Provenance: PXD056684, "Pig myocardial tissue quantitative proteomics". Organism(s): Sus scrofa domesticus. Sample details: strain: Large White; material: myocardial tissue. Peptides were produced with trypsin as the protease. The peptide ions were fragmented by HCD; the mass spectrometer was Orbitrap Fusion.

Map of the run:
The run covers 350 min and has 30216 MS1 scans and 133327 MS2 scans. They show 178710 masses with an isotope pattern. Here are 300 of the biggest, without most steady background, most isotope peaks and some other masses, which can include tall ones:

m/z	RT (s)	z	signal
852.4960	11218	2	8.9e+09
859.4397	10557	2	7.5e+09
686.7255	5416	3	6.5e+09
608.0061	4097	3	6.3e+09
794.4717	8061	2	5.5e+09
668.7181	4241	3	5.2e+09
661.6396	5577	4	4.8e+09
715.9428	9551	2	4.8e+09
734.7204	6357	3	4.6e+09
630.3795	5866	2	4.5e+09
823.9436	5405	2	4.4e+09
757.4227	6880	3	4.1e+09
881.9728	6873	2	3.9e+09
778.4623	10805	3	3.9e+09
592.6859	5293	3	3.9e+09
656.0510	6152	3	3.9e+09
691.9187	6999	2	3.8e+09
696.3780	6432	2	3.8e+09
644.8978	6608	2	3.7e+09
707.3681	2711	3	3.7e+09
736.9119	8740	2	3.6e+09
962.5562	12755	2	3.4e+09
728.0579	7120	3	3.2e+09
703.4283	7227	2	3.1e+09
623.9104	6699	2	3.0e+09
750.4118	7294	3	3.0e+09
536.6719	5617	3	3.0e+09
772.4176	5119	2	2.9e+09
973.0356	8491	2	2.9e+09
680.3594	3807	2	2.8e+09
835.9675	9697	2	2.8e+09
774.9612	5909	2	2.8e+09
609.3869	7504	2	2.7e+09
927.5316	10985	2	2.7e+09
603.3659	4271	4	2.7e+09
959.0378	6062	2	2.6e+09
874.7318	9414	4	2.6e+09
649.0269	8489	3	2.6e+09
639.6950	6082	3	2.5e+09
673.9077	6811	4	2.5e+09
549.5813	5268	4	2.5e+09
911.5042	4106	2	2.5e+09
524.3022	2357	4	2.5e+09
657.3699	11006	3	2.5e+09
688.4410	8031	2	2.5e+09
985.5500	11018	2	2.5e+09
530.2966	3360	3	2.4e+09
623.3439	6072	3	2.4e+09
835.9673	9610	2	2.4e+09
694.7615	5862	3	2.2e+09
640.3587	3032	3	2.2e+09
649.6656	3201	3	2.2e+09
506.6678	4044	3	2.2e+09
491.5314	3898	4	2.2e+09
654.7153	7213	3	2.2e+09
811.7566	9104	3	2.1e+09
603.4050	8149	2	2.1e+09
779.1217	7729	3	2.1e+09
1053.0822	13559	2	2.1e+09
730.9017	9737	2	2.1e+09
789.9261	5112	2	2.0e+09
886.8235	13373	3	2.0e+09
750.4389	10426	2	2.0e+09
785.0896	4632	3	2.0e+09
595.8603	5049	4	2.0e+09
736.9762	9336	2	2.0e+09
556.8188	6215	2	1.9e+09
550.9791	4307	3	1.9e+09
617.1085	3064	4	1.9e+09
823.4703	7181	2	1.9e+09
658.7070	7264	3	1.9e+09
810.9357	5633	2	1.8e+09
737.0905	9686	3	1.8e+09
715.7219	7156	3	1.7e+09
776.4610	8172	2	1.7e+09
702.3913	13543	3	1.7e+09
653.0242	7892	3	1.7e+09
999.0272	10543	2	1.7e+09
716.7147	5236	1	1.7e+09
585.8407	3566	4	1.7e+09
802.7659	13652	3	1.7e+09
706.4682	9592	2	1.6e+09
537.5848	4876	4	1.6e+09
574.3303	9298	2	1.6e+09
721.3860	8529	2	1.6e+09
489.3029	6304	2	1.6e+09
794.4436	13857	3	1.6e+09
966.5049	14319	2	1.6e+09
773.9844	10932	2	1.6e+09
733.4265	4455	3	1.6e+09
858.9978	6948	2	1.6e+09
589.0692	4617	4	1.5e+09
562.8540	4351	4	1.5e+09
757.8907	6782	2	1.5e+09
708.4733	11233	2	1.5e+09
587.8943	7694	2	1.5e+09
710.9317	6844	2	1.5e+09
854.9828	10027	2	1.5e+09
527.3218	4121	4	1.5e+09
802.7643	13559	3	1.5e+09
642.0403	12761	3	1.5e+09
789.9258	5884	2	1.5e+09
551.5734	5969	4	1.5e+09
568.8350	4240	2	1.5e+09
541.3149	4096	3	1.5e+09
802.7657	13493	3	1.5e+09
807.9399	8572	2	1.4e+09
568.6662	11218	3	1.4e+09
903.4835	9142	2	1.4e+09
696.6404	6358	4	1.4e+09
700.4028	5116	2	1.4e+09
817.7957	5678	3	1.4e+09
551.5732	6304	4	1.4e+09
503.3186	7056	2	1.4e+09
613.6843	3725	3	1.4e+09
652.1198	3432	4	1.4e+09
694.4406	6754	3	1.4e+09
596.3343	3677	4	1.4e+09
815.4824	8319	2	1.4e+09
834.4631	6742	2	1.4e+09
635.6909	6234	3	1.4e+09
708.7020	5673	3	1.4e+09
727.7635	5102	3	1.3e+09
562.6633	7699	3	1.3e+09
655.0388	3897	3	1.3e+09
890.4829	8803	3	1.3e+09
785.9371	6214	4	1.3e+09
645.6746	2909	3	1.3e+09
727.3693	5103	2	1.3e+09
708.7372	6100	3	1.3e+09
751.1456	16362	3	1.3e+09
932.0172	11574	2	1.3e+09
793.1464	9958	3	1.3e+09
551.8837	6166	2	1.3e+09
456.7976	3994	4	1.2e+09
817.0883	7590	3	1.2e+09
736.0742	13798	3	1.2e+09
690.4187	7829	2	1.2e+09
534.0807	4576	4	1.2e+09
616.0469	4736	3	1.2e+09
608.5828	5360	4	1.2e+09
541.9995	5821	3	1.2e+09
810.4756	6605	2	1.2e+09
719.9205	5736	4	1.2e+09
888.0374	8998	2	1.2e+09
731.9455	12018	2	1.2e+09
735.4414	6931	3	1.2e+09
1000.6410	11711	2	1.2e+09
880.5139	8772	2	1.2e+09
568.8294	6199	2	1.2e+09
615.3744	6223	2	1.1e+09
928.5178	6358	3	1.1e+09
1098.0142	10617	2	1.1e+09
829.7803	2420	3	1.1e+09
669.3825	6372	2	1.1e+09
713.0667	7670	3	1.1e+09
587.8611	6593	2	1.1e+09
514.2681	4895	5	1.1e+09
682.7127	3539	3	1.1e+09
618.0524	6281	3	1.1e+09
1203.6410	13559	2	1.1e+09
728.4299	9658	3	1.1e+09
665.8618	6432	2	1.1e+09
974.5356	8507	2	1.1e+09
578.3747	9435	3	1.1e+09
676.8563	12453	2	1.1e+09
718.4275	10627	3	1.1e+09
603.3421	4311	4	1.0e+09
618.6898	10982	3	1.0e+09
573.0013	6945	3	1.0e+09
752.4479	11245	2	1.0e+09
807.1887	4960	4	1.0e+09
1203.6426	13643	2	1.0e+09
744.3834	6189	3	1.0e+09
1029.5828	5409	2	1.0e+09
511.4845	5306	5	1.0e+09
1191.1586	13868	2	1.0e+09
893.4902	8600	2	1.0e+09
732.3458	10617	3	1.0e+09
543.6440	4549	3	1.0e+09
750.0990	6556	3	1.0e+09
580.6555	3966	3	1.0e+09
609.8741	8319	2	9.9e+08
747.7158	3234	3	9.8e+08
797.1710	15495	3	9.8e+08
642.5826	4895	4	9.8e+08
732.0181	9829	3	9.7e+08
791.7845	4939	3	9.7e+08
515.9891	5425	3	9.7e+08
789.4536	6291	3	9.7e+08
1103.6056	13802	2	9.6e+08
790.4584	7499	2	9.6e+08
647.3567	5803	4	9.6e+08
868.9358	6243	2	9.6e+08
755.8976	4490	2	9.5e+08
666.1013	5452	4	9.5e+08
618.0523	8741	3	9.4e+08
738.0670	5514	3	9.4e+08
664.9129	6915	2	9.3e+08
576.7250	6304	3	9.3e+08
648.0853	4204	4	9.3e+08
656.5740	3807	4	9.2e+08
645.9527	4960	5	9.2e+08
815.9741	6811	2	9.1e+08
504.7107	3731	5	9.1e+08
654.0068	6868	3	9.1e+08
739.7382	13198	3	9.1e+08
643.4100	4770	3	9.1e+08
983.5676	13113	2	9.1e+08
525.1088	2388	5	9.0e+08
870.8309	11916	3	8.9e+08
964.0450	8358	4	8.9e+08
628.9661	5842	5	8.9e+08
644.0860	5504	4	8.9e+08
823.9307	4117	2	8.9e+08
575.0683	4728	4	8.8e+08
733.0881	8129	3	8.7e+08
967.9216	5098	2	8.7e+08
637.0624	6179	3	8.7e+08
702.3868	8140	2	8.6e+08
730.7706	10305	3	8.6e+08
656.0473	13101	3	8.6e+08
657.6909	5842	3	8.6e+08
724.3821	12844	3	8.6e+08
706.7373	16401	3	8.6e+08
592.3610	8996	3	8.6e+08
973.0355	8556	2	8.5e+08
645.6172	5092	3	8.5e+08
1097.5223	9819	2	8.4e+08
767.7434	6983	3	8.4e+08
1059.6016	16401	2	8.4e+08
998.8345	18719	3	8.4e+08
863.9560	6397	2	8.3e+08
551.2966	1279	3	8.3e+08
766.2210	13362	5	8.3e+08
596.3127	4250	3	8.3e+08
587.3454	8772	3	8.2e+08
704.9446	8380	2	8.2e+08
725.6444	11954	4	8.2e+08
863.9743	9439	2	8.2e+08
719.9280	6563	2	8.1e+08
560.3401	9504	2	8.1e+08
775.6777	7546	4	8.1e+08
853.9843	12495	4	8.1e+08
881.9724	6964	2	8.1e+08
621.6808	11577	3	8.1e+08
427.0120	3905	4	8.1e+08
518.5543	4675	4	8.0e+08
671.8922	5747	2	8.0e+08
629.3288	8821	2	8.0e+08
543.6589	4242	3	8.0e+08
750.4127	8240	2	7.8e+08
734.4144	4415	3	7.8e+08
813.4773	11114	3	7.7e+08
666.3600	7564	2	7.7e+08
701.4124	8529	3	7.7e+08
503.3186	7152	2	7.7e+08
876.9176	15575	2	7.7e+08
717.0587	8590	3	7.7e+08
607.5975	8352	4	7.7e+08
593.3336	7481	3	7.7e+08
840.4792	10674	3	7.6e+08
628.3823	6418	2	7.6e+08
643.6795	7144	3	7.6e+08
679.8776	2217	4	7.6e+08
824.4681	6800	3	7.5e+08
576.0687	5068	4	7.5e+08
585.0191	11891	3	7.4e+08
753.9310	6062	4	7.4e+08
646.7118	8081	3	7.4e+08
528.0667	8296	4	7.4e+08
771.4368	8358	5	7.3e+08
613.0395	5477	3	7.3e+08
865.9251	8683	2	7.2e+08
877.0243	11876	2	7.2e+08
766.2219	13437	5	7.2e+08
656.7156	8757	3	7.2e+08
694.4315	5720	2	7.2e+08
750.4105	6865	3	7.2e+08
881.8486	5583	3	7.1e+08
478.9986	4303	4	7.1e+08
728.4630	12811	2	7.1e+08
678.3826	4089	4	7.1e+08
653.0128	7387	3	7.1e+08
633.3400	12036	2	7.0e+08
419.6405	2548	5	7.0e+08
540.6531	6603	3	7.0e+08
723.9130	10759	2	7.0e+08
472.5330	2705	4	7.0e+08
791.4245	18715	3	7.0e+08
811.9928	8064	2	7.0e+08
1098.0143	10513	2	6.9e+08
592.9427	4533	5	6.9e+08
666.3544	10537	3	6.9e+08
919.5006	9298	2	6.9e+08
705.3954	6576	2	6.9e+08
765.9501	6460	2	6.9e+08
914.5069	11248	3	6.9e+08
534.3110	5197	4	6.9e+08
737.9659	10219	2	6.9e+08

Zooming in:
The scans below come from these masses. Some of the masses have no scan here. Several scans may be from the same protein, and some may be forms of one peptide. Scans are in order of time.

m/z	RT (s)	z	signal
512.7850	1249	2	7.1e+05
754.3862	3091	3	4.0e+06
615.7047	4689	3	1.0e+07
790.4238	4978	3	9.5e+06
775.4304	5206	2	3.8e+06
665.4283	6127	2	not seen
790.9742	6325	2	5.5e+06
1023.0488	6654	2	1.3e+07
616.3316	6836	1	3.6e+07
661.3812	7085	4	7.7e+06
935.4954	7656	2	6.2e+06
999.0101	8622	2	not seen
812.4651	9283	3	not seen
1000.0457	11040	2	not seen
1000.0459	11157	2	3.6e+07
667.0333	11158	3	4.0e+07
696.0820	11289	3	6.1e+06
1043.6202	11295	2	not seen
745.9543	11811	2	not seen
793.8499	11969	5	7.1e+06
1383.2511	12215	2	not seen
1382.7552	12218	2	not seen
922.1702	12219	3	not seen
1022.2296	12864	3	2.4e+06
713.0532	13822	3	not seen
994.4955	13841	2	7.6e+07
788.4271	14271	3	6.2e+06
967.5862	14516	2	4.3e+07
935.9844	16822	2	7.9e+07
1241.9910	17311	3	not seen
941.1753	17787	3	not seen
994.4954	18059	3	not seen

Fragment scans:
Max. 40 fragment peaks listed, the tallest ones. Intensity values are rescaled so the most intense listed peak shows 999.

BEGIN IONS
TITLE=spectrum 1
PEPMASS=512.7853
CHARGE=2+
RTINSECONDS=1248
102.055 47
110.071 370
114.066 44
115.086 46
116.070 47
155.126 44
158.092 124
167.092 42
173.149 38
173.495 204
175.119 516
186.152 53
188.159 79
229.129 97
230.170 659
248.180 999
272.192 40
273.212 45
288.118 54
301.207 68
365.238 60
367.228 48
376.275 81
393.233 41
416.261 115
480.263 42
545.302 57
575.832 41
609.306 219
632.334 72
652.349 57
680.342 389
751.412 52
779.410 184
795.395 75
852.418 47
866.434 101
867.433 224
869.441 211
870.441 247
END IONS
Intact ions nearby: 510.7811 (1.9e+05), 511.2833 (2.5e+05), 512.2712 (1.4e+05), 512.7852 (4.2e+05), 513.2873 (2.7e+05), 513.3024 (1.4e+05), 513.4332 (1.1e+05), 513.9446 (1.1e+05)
Best candidate: [+229.1629]-YSEAVAR (99%)
Fragment matches: 230.170: intact tag; 175.119: y1; 680.342: b4; 609.306: b3; 779.410: b5; 158.092: y1-NH3; 416.261: y4; 229.129: y2-NH3; 632.334: y6; 365.238: a1; 545.302: y5; 652.349: a4; 288.118: internal SEA; 751.412: a5; 102.055: immonium E; 480.263: b2; 393.233: b1

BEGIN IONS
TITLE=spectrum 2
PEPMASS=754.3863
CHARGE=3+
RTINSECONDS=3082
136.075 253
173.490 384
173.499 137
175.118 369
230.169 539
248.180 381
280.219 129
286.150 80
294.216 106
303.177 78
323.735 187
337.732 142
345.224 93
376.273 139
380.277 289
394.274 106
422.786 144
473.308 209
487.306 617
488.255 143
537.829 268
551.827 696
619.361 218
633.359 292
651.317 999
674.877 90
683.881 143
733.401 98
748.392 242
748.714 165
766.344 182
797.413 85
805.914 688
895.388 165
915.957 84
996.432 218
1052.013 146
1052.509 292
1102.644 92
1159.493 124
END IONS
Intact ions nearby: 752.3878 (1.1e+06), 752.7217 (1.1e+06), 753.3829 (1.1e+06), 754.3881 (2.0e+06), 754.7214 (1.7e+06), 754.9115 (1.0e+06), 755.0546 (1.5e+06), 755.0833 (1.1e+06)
Best candidate: [+229.1629]-K[+229.1629]SLGEEYTEDYGQQR (99%)
Fragment matches: 651.317: y5; 551.827: b6²⁺; 805.914: b10²⁺; 487.306: b5²⁺; 230.169: intact tag; 175.118: y1; 633.359: b7²⁺; 136.075: immonium Y; 996.432: y8; 766.344: y6; 748.714: precursor-NH3³⁺; 895.388: y7; 422.786: b4²⁺; 488.255: y4; 683.881: b8²⁺; 337.732: b2²⁺; 1159.493: y9; 294.216: b1²⁺; 394.274: b3²⁺; 1102.644: b6; 674.877: b8-H2O²⁺; 915.957: b12²⁺; 286.150: y2-NH3; 303.177: y2

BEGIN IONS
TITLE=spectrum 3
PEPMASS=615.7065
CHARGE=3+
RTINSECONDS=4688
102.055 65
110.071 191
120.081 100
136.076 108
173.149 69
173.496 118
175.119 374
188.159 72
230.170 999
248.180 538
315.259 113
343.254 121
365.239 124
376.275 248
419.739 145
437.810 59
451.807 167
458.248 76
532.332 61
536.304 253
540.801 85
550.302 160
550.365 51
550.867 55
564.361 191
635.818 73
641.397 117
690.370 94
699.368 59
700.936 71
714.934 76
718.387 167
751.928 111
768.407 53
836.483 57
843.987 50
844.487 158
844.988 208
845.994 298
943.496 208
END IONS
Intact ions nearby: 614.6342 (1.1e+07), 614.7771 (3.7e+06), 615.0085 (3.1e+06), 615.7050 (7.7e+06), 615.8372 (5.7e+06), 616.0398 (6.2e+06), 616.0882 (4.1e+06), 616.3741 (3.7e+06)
Best candidate: [+229.1629]-ITTK[+229.1629]PQPGFLER (99%)
Fragment matches: 230.170: intact tag; 175.119: y1; 943.496: y8; 564.361: b6²⁺; 451.807: b4²⁺; 718.387: y6; 343.254: b1; 641.397: b8²⁺; 315.259: a1; 751.928: y11²⁺; 120.081: immonium F; 714.934: b9²⁺; 102.055: immonium E

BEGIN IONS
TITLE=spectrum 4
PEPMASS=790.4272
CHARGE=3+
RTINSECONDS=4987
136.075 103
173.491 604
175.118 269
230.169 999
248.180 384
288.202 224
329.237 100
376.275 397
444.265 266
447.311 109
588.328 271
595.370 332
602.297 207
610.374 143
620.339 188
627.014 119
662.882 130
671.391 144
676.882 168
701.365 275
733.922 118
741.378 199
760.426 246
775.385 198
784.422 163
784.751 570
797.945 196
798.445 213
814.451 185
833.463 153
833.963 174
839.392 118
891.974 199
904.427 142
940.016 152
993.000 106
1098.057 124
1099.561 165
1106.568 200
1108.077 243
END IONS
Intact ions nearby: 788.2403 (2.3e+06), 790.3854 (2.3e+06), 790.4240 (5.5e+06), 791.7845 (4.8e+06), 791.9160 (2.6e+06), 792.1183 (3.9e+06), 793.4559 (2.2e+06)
Best candidate: unknown

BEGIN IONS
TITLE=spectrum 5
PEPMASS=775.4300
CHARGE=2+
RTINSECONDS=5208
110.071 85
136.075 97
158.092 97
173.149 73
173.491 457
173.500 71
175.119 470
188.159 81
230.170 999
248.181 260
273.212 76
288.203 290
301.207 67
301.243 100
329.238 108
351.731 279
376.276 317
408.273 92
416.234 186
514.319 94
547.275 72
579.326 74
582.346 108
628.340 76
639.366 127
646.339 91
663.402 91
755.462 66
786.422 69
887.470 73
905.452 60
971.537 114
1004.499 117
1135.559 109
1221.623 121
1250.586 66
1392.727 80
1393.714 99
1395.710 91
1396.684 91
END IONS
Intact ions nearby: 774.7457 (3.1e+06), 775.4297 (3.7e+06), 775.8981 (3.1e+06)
Best candidate: [+229.1629]-VGQLQSELQYR (99%)
Fragment matches: 230.170: intact tag; 175.119: y1; 1221.623: y10; 971.537: b7; 329.238: b1; 301.243: a1; 158.092: y1-NH3; 136.075: immonium Y; 514.319: b3; 579.326: y4; 755.462: b5; 905.452: y7-H2O
Further peaks fit a co-eluting peptide: [+229.1629]-ADMVETQQLMR/2 at m/z 775.90, with 416.234: b2; 547.275: b3; 646.339: b4; 1004.499: b7; 1135.559: y9; 1250.586: y10

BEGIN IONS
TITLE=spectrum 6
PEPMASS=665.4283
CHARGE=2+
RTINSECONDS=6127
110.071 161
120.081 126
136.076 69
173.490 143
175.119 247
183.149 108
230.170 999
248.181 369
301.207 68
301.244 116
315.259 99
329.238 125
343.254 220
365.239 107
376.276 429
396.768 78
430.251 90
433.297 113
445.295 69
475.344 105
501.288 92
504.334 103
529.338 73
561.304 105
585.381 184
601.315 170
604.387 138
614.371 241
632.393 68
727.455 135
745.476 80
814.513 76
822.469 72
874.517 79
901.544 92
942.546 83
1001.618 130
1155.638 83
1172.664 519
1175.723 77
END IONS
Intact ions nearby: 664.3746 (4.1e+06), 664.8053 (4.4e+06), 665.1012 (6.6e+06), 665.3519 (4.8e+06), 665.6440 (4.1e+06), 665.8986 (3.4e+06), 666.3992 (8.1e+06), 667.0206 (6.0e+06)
Best candidate: [+229.1629]-LIEIQAGK[+229.1629] (99%)
Fragment matches: 230.170: intact tag; 376.276: y1; 343.254: b1; 585.381: b3; 433.297: y2; 504.334: y3; 315.259: a1; 745.476: y5; 874.517: y6; 632.393: y4

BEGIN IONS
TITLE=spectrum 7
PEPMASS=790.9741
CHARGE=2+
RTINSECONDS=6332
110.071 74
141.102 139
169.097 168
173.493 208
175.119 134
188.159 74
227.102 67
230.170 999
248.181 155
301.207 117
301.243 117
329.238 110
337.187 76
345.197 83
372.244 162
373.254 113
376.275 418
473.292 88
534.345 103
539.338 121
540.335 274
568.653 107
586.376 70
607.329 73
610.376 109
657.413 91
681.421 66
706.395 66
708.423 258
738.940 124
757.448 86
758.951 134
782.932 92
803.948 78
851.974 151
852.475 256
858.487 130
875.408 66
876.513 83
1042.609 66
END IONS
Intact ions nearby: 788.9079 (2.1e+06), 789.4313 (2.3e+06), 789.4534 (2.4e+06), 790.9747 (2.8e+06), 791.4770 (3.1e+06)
Best candidate: [+229.1629]-VGSLASNIAYK[+229.1629] (99%)
Fragment matches: 230.170: intact tag; 376.275: y1; 858.487: b7; 539.338: y2; 301.243: a1; 329.238: b1; 610.376: y3; 657.413: b5; 473.292: b3; 586.376: b4; 1042.609: b9

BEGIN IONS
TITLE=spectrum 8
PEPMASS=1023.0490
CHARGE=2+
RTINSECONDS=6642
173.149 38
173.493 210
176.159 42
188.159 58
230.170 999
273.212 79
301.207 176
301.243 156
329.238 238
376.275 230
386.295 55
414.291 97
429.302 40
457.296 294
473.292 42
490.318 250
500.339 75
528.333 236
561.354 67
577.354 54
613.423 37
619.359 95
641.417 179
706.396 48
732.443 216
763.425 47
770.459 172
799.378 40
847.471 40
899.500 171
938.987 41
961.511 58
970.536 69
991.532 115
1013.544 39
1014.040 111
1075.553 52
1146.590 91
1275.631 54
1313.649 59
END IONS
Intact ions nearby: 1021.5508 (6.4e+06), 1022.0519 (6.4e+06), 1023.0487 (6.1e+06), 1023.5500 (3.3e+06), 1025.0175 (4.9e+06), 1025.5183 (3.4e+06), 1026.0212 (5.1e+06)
Best candidate: [+229.1629]-VQALEEANNDLENK[+229.1629] (99%)
Fragment matches: 230.170: intact tag; 457.296: b2; 490.318: y2; 329.238: b1; 528.333: b3; 376.275: y1; 732.443: y4; 641.417: b4; 770.459: b5; 899.500: b6; 301.243: a1; 1014.040: precursor-H2O²⁺; 619.359: y3; 1146.590: y8; 500.339: a3; 970.536: b7; 1313.649: b10; 961.511: y6; 1275.631: y9; 1075.553: y7; 473.292: y2-NH3; 429.302: a2; 847.471: y5; 613.423: a4

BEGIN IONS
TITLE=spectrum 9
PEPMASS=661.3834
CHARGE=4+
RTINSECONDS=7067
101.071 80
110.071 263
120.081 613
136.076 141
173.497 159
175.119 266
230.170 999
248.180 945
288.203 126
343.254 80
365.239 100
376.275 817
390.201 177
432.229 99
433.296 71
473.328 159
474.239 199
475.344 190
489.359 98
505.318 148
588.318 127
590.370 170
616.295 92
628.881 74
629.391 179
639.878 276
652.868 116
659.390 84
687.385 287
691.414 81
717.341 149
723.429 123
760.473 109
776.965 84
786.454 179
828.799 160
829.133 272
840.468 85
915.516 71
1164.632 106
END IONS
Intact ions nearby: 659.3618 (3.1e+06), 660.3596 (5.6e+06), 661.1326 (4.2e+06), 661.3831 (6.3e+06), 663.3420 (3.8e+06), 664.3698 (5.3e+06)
Best candidate: unknown

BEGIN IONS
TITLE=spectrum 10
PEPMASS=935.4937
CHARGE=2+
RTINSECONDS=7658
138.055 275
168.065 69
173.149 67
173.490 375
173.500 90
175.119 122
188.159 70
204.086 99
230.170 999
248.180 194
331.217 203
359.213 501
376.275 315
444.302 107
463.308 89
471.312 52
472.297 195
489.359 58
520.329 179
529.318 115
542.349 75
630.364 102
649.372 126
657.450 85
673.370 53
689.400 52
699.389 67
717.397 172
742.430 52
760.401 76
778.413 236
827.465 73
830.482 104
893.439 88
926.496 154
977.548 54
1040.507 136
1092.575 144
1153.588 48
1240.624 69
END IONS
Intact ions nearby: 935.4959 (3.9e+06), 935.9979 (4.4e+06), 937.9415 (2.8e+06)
Best candidate: [+229.1629]-EIGTSLFDEEGSK[+229.1629] (99%)
Fragment matches: 230.170: intact tag; 359.213: b1; 376.275: y1; 778.413: y5; 331.217: a1; 472.297: b2; 520.329: y3; 717.397: b5; 926.496: precursor-H2O²⁺; 1092.575: b8; 1040.507: y7; 649.372: y4; 529.318: b3; 444.302: a2; 830.482: b6; 630.364: b4; 463.308: y2; 893.439: y6; 760.401: y5-H2O; 1240.624: y9; 699.389: b5-H2O; 977.548: b7; 689.400: a5; 1153.588: y8

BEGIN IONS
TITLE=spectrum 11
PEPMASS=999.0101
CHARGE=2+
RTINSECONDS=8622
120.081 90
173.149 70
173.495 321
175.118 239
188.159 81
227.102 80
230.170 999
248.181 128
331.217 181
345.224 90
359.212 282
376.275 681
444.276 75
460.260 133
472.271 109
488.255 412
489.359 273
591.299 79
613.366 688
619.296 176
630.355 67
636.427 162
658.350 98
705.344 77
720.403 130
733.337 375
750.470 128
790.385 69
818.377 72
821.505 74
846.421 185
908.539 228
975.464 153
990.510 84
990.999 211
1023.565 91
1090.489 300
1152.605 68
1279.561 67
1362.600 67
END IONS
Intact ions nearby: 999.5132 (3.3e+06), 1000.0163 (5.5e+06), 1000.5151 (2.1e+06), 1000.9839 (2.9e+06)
Best candidate: [+229.1629]-GNAWC[+57.0215]PGSLPDPEIVR (90%)
Fragment matches: 230.170: intact tag; 613.366: y5; 175.118: y1; 472.271: b3; 658.350: b4; 444.276: a3; 818.377: b5; 790.385: y14-NH3²⁺; 630.355: a4
Further peaks fit a co-eluting peptide: [+229.1629]-EEMNLEDSANFIK[+229.1629]/2 at m/z 999.52, with 376.275: y1; 488.255: b2; 489.359: y2; 619.296: b3; 636.427: y3; 733.337: b4; 750.470: y4; 821.505: y5; 846.421: b5; 908.539: y6; 975.464: b6; 1023.565: y7; 1090.489: b7; 1152.605: y8; 1362.600: b10

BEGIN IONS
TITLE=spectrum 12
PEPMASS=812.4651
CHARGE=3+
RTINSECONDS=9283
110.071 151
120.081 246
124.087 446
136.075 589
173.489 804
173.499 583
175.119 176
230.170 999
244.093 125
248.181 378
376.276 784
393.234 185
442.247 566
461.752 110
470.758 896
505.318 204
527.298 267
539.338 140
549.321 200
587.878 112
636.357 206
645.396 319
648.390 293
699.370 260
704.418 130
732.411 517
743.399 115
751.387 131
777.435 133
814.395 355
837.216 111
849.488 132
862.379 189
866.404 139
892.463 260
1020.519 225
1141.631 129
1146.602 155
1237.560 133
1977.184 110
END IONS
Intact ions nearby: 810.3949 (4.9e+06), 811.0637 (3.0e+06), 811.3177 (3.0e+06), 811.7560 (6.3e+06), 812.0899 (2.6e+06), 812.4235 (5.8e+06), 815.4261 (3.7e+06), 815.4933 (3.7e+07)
Best candidate: [+229.1629]-DVLFLK[+229.1629]DC[+57.0215]VGPEVEK[+229.1629] (90%)
Fragment matches: 230.170: intact tag; 376.276: y1; 645.396: b7²⁺; 120.081: immonium F; 505.318: y2; 1146.602: y8; 539.338: b3-H2O; 704.418: b4; 587.878: b6²⁺

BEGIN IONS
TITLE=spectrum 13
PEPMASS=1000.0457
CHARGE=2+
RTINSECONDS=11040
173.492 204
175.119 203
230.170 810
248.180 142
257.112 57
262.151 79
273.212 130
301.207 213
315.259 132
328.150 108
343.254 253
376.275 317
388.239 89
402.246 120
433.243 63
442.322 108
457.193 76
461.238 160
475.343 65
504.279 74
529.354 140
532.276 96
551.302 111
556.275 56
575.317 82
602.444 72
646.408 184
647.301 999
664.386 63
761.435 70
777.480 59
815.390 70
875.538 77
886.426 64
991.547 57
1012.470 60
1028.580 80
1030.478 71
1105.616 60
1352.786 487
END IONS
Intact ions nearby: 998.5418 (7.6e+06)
Best candidate: [+229.1629]-AC[+57.0215]ADPAAGSVILLENLR (99%)
Fragment matches: 647.301: b4; 230.170: intact tag; 1352.786: y13; 301.207: b1; 175.119: y1; 461.238: b2; 273.212: a1; 402.246: y3; 532.276: b3; 504.279: a3; 1030.478: b9; 815.390: b6; 886.426: b7; 433.243: a2; 1012.470: b9-H2O

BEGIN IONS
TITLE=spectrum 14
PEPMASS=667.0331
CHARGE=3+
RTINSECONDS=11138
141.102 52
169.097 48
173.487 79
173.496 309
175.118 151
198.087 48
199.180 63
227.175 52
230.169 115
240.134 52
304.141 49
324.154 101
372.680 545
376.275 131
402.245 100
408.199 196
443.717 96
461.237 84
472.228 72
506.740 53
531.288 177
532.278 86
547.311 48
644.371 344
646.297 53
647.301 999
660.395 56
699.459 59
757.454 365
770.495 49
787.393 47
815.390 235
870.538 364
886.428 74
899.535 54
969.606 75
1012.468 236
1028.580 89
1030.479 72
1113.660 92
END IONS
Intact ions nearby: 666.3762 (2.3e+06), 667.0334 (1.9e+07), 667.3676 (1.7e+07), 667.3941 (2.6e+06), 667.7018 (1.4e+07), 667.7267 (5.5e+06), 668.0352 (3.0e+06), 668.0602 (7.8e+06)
The same neutral mass as scan 13, at another charge, but 2 min later. The peaks in common include scan 13's b2, b3, b4, b6, b7, b9, y1 and y3.
Best candidate: [+229.1629]-AC[+57.0215]ADPAAGSVILLENLR (99%)
Fragment matches: 647.301: b4; 757.454: y6; 870.538: y7; 644.371: y5; 1012.468: b9-H2O; 815.390: b6; 531.288: y4; 175.118: y1; 230.169: intact tag; 402.245: y3; 1113.660: y10; 532.278: b3; 461.237: b2; 969.606: y8; 886.428: b7; 1030.479: b9; 199.180: internal IL-CO; 141.102: internal PA-CO; 240.134: internal PAA; 227.175: internal IL; 169.097: internal PA; 787.393: a6

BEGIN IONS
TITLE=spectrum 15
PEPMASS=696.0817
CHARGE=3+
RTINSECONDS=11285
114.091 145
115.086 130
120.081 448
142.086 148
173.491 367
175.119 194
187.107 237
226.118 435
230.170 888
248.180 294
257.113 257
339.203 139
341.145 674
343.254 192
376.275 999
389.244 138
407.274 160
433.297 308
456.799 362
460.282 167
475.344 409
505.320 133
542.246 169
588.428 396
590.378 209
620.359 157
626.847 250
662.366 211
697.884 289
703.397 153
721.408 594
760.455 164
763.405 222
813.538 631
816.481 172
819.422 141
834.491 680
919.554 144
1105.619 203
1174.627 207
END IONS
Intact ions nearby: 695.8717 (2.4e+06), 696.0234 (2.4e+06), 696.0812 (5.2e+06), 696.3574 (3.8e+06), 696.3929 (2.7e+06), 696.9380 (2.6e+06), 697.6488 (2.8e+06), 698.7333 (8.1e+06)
Best candidate: [+229.1629]-LNYTLPQDVPQLVK[+229.1629] (99%)
Fragment matches: 376.275: y1; 230.170: intact tag; 834.491: b5; 341.145: internal PQD; 813.538: y5; 721.408: b4; 226.118: internal PQ; 475.344: y2; 588.428: y3; 1174.627: b8; 343.254: b1; 816.481: b5-H2O; 407.274: y5²⁺; 620.359: b3; 703.397: b4-H2O; 339.203: internal LPQ; 505.320: y7-H2O²⁺

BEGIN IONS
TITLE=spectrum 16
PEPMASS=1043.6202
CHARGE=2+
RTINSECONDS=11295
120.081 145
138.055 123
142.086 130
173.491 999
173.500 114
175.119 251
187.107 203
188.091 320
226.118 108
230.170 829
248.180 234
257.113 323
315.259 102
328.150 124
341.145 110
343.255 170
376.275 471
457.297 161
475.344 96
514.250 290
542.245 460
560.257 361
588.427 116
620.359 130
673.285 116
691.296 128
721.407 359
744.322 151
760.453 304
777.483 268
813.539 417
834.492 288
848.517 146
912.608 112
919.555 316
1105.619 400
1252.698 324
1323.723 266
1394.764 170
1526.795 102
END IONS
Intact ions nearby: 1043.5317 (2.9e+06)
The same neutral mass as scan 15, at another charge and at about the same time. The peaks in common include that scan's b1, b3, b4, b5, y1, y2, y3 and y5.
Best candidate: [+229.1629]-LNYTLPQDVPQLVK[+229.1629] (99%)
Fragment matches: 230.170: intact tag; 376.275: y1; 813.539: y5; 721.407: b4; 834.492: b5; 343.255: b1; 457.297: b2; 620.359: b3; 588.427: y3; 912.608: y6; 341.145: internal PQD; 315.259: a1; 475.344: y2

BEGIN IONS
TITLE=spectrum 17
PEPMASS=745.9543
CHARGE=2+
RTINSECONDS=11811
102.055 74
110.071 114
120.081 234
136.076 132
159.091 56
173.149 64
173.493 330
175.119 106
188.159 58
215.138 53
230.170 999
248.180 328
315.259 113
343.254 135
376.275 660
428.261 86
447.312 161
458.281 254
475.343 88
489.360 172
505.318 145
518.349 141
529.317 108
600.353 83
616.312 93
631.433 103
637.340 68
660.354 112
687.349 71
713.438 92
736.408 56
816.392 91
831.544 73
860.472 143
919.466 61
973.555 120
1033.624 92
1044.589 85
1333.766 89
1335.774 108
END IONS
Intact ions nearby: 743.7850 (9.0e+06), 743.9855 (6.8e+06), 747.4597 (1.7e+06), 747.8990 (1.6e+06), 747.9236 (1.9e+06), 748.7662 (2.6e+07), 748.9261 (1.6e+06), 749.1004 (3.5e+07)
Best candidate: [+229.1629]-LDAMSLLAAK[+229.1629] (99%)
Fragment matches: 230.170: intact tag; 376.275: y1; 458.281: b2; 447.312: y2; 860.472: b6; 518.349: y3; 343.254: b1; 973.555: b7; 315.259: a1; 660.354: b4; 529.317: b3; 631.433: y4; 1033.624: y8; 1044.589: b8; 831.544: y6

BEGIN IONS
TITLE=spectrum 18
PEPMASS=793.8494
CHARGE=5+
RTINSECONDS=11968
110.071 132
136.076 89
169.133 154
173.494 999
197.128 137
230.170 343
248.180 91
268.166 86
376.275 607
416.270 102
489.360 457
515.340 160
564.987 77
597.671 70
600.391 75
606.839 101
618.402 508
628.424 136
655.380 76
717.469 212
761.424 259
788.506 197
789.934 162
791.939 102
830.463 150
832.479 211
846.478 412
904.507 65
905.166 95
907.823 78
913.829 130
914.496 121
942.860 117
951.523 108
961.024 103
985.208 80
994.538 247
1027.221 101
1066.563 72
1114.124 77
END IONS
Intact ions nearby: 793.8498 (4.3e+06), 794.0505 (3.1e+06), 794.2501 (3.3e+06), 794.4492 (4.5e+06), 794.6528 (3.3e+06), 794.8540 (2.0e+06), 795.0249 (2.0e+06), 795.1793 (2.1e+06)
Best candidate: [+229.1629]-SVVLMSHLGRPDGIPMPDK[+229.1629]YSLEPVAVELK[+229.1629] (99%)
Fragment matches: 376.275: y1; 618.402: y3; 489.360: y2; 846.478: b14²⁺; 230.170: intact tag; 761.424: b12²⁺; 994.538: b23³⁺; 717.469: y4; 788.506: y5; 789.934: b13²⁺; 515.340: b3; 169.133: internal PV-CO; 830.463: b19³⁺; 197.128: internal PV; 628.424: b4; 110.071: immonium H; 913.829: b21³⁺; 951.523: b22³⁺; 416.270: b2; 136.076: immonium Y; 268.166: internal GIP; 655.380: b10²⁺; 600.391: y3-H2O; 1066.563: b18²⁺

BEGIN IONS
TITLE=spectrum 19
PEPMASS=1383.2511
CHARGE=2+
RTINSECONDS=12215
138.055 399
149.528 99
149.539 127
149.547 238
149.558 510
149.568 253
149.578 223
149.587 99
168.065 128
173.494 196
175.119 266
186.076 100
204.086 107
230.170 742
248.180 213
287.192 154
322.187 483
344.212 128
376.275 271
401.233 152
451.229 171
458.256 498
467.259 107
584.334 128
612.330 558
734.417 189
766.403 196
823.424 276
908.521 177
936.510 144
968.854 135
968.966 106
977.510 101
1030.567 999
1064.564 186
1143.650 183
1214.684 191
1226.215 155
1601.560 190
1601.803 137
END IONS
Best candidate: [+229.1629]-GGGGPGPGGLQSGQTIALPAQGLIEFR at M+1 (99%)
Fragment matches: 1030.567: y9; 230.170: intact tag; 612.330: b6; 458.256: b4; 322.187: y2; 823.424: b9; 175.119: y1; 766.403: b8; 1214.684: y11; 734.417: y6; 1064.564: b11; 1143.650: y10; 451.229: y3; 287.192: b1; 401.233: b3; 936.510: b10; 584.334: a6; 344.212: b2; 467.259: internal PAQGL

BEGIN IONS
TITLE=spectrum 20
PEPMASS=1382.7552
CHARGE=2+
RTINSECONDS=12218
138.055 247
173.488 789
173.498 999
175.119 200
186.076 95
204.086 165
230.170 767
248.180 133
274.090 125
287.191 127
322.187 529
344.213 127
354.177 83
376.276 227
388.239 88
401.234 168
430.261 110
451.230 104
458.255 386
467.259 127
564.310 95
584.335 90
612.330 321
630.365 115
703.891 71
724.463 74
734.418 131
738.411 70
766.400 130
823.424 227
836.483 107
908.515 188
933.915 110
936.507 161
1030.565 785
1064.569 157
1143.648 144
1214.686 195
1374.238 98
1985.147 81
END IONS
Best candidate: [+229.1629]-GGGGPGPGGLQSGQTIALPAQGLIEFR (99%)
Fragment matches: 1030.565: y9; 230.170: intact tag; 322.187: y2; 458.255: b4; 612.330: b6; 823.424: b9; 175.119: y1; 1214.686: y11; 908.515: a10; 401.234: b3; 936.507: b10; 1064.569: b11; 1143.648: y10; 734.418: y6; 766.400: b8; 344.213: b2; 287.191: b1; 467.259: internal PAQGL; 430.261: a4; 451.230: y3; 1374.238: precursor-NH3²⁺; 564.310: y4; 584.335: a6; 354.177: internal PAQG; 738.411: a8

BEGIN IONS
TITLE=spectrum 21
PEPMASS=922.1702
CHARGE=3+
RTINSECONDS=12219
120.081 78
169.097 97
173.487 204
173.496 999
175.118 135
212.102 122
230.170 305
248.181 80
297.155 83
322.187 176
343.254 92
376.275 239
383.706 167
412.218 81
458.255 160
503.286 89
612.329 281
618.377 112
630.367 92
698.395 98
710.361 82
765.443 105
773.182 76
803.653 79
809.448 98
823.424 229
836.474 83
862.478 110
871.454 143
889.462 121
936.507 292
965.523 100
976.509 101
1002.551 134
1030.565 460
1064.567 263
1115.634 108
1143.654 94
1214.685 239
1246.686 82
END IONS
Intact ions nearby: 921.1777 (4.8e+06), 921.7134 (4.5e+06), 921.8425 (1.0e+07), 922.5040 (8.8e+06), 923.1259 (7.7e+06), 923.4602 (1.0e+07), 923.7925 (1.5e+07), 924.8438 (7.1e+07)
Same neutral mass as scan 20, in a different charge state and at about the same time. Shared peaks include scan 20's b9, b10, b11, y1, y2, y9, y10 and y11.
Best candidate: [+229.1629]-GGGGPGPGGLQSGQTIALPAQGLIEFR (90%)
Fragment matches: 1030.565: y9; 230.170: intact tag; 936.507: b10; 612.329: b6; 1064.567: b11; 1214.685: y11; 823.424: b9; 322.187: y2; 458.255: b4; 175.118: y1; 212.102: internal GGP; 862.478: y7; 1143.654: y10; 503.286: internal LIEF; 297.155: internal PAQ; 120.081: immonium F

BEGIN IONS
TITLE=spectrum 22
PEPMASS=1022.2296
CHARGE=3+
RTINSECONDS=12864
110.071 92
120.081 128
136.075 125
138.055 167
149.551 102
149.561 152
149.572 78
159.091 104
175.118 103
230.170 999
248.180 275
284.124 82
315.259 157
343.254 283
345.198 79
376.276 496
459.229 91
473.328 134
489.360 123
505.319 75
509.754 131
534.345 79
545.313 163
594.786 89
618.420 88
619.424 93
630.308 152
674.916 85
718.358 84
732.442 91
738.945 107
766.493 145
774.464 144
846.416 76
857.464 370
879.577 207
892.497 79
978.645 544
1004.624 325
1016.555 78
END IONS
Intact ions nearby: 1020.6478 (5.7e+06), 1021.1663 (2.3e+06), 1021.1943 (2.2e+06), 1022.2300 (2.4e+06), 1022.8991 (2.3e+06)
Best candidate: [+229.1629]-LASYLDK[+229.1629]VQALEEANNDLENK[+229.1629] (90%)
Fragment matches: 230.170: intact tag; 376.276: y1; 343.254: b1; 315.259: a1; 774.464: b10²⁺; 473.328: a3; 136.075: immonium Y; 738.945: b9²⁺; 732.442: y4; 674.916: b8²⁺; 892.497: b6; 1016.555: precursor-NH3³⁺

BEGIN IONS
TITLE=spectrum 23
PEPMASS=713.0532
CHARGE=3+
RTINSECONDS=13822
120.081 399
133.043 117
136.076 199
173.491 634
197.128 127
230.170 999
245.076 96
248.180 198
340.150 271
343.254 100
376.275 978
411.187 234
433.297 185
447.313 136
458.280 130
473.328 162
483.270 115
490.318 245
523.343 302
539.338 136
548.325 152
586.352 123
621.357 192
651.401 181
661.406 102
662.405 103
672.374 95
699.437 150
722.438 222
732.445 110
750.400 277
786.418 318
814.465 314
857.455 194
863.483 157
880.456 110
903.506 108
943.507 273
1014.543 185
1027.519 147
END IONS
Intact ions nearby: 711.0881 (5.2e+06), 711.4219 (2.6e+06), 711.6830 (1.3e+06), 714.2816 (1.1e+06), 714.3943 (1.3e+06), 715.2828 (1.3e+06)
Best candidate: [+229.1629]-WLGLDEAC[+57.0215]QLAQFK[+229.1629] (98%)
Fragment matches: 230.170: intact tag; 376.275: y1; 120.081: immonium F; 814.465: b5; 523.343: y2; 943.507: b6; 722.438: y4; 1014.543: b7; 651.401: y3; 699.437: b4; 586.352: b3; 133.043: immonium C(cam)
Further peaks fit a co-eluting peptide: [+229.1629]-LEEAGGATSVQIEMNK[+229.1629]/3 at m/z 712.38, with 490.318: y2; 621.357: y3; 672.374: b4; 750.400: y4; 786.418: b6; 857.455: b7; 863.483: y5

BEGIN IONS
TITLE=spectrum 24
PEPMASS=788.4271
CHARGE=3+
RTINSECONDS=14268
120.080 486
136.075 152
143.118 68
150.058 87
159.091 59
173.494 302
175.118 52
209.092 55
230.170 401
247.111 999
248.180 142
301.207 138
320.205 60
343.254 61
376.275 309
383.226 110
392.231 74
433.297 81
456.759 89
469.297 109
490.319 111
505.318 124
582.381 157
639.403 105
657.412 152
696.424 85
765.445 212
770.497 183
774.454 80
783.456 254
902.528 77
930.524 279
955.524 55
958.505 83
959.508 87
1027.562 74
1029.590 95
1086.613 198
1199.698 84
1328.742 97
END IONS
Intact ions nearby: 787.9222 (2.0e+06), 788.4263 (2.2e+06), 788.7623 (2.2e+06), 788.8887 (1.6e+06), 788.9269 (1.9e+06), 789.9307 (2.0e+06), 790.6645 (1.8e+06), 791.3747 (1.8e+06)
Best candidate: [+229.1629]-ANAPC[+57.0215]VIFIDELDSVGGK[+229.1629] (65%)
Fragment matches: 120.080: immonium F; 230.170: intact tag; 376.275: y1; 301.207: b1; 490.319: y3; 433.297: y2; 955.524: b7

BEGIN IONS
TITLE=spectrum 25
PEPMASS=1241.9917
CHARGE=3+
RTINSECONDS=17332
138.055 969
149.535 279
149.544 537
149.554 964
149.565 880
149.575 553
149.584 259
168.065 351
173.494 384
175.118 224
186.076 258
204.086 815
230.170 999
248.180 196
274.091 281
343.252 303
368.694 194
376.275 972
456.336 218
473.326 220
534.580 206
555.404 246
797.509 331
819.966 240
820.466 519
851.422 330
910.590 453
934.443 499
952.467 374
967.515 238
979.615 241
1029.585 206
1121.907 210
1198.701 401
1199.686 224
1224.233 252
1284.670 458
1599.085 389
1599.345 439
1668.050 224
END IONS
Best candidate: no peptide assigned

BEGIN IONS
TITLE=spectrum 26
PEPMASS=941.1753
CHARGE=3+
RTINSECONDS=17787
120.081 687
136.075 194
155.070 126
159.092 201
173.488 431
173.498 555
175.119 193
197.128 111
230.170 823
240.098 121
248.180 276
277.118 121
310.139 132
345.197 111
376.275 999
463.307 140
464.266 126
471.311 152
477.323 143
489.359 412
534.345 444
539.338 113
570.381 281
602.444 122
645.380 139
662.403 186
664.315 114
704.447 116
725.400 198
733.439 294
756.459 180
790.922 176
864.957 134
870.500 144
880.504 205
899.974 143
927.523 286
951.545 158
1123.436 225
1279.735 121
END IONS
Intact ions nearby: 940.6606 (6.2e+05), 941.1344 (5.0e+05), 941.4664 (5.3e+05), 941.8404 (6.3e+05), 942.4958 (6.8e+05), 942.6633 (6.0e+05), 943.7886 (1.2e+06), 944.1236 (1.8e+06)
Best candidate: [+229.1629]-QIVWNGPVGVFEWEAFAQGTK[+229.1629] (99%)
Fragment matches: 376.275: y1; 230.170: intact tag; 120.081: immonium F; 534.345: y3; 733.439: y5; 927.523: b6; 570.381: b3; 880.504: y6; 159.092: immonium W; 662.403: y4; 756.459: b4; 951.545: y7; 471.311: b2; 870.500: b5; 477.323: y2; 645.380: y4-NH3; 277.118: internal FE; 1279.735: b10; 197.128: internal PV

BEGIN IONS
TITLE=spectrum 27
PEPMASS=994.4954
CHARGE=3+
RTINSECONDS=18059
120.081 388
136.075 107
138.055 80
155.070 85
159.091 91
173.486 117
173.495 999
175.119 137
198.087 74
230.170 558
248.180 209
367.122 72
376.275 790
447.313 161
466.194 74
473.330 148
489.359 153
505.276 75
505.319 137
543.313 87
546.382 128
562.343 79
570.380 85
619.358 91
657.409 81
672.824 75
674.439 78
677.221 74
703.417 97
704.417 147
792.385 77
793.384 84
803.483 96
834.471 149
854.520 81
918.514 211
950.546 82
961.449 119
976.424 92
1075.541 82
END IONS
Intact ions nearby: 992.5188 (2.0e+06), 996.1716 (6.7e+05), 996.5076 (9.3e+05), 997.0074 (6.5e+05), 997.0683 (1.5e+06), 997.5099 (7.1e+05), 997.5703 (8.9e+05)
Best candidate: no peptide assigned

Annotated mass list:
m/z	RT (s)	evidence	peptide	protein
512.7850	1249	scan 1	[+229.1629]-YSEAVAR	PGK1
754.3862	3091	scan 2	[+229.1629]-K[+229.1629]SLGEEYTEDYGQQR	NRAP
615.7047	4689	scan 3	[+229.1629]-ITTK[+229.1629]PQPGFLER	TMEM43
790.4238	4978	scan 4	unassigned	-
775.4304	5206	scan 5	[+229.1629]-VGQLQSELQYR	NRAP
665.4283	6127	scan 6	[+229.1629]-LIEIQAGK[+229.1629]	PRKCSH
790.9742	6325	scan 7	[+229.1629]-VGSLASNIAYK[+229.1629]	NRAP
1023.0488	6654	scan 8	[+229.1629]-VQALEEANNDLENK[+229.1629]	KRT9 of Homo sapiens (or a close relative), a contaminant
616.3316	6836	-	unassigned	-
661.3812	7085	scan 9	unassigned	-
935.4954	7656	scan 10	[+229.1629]-EIGTSLFDEEGSK[+229.1629]	PGK1
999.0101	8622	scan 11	[+229.1629]-GNAWC[+57.0215]PGSLPDPEIVR	NRAP
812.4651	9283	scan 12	[+229.1629]-DVLFLK[+229.1629]DC[+57.0215]VGPEVEK[+229.1629]	PGK1
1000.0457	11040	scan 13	[+229.1629]-AC[+57.0215]ADPAAGSVILLENLR	PGK1
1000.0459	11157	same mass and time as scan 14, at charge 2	[+229.1629]-AC[+57.0215]ADPAAGSVILLENLR	PGK1
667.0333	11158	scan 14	[+229.1629]-AC[+57.0215]ADPAAGSVILLENLR	PGK1
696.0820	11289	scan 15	[+229.1629]-LNYTLPQDVPQLVK[+229.1629]	NRAP
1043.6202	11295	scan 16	[+229.1629]-LNYTLPQDVPQLVK[+229.1629]	NRAP
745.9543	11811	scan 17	[+229.1629]-LDAMSLLAAK[+229.1629]	NRAP
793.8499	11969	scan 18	[+229.1629]-SVVLMSHLGRPDGIPMPDK[+229.1629]YSLEPVAVELK[+229.1629]	PGK1
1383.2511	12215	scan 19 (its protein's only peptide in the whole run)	[+229.1629]-GGGGPGPGGLQSGQTIALPAQGLIEFR at M+1	Purine rich element binding protein B (A0A8D1J0V2) (rests on one peptide)
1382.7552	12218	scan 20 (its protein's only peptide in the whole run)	[+229.1629]-GGGGPGPGGLQSGQTIALPAQGLIEFR	Purine rich element binding protein B (A0A8D1J0V2) (rests on one peptide)
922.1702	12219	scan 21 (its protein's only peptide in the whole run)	[+229.1629]-GGGGPGPGGLQSGQTIALPAQGLIEFR	Purine rich element binding protein B (A0A8D1J0V2) (rests on one peptide)
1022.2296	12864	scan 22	[+229.1629]-LASYLDK[+229.1629]VQALEEANNDLENK[+229.1629]	KRT9 of Homo sapiens (or a close relative), a contaminant
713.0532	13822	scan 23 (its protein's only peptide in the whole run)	[+229.1629]-WLGLDEAC[+57.0215]QLAQFK[+229.1629]	NUDT2 (rests on one peptide)
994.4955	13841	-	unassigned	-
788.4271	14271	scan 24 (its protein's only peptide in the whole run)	[+229.1629]-ANAPC[+57.0215]VIFIDELDSVGGK[+229.1629] (uncertain)	YME1L1, if the peptide is right (rests on one peptide)
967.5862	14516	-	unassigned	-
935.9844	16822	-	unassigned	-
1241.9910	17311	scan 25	unassigned	-
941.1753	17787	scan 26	[+229.1629]-QIVWNGPVGVFEWEAFAQGTK[+229.1629]	PGK1
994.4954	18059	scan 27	unassigned	-

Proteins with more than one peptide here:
- Scans 1, 10, 12, 13, 14, 18 and 26: 6 peptides of Phosphoglycerate kinase 1 (PGK1, Q7SIB7). These scans cover residues 57-86, 92-123, 252-264, 324-330 and 333-353 of its 417 residues.
- Scans 2, 5, 7, 11, 15, 16 and 17: 6 peptides of Nebulin-related-anchoring protein (NRAP, A0A8D1FTZ5). These scans cover residues 129-144, 150-164, 434-444, 520-533, 562-571 and 1336-1346 of its 1739 residues.
- Scans 8 and 22: 2 peptides of Keratin, type I cytoskeletal 9 (KRT9, P35527, Homo sapiens), a common contaminant. These scans cover residues 164-184 of its 623 residues.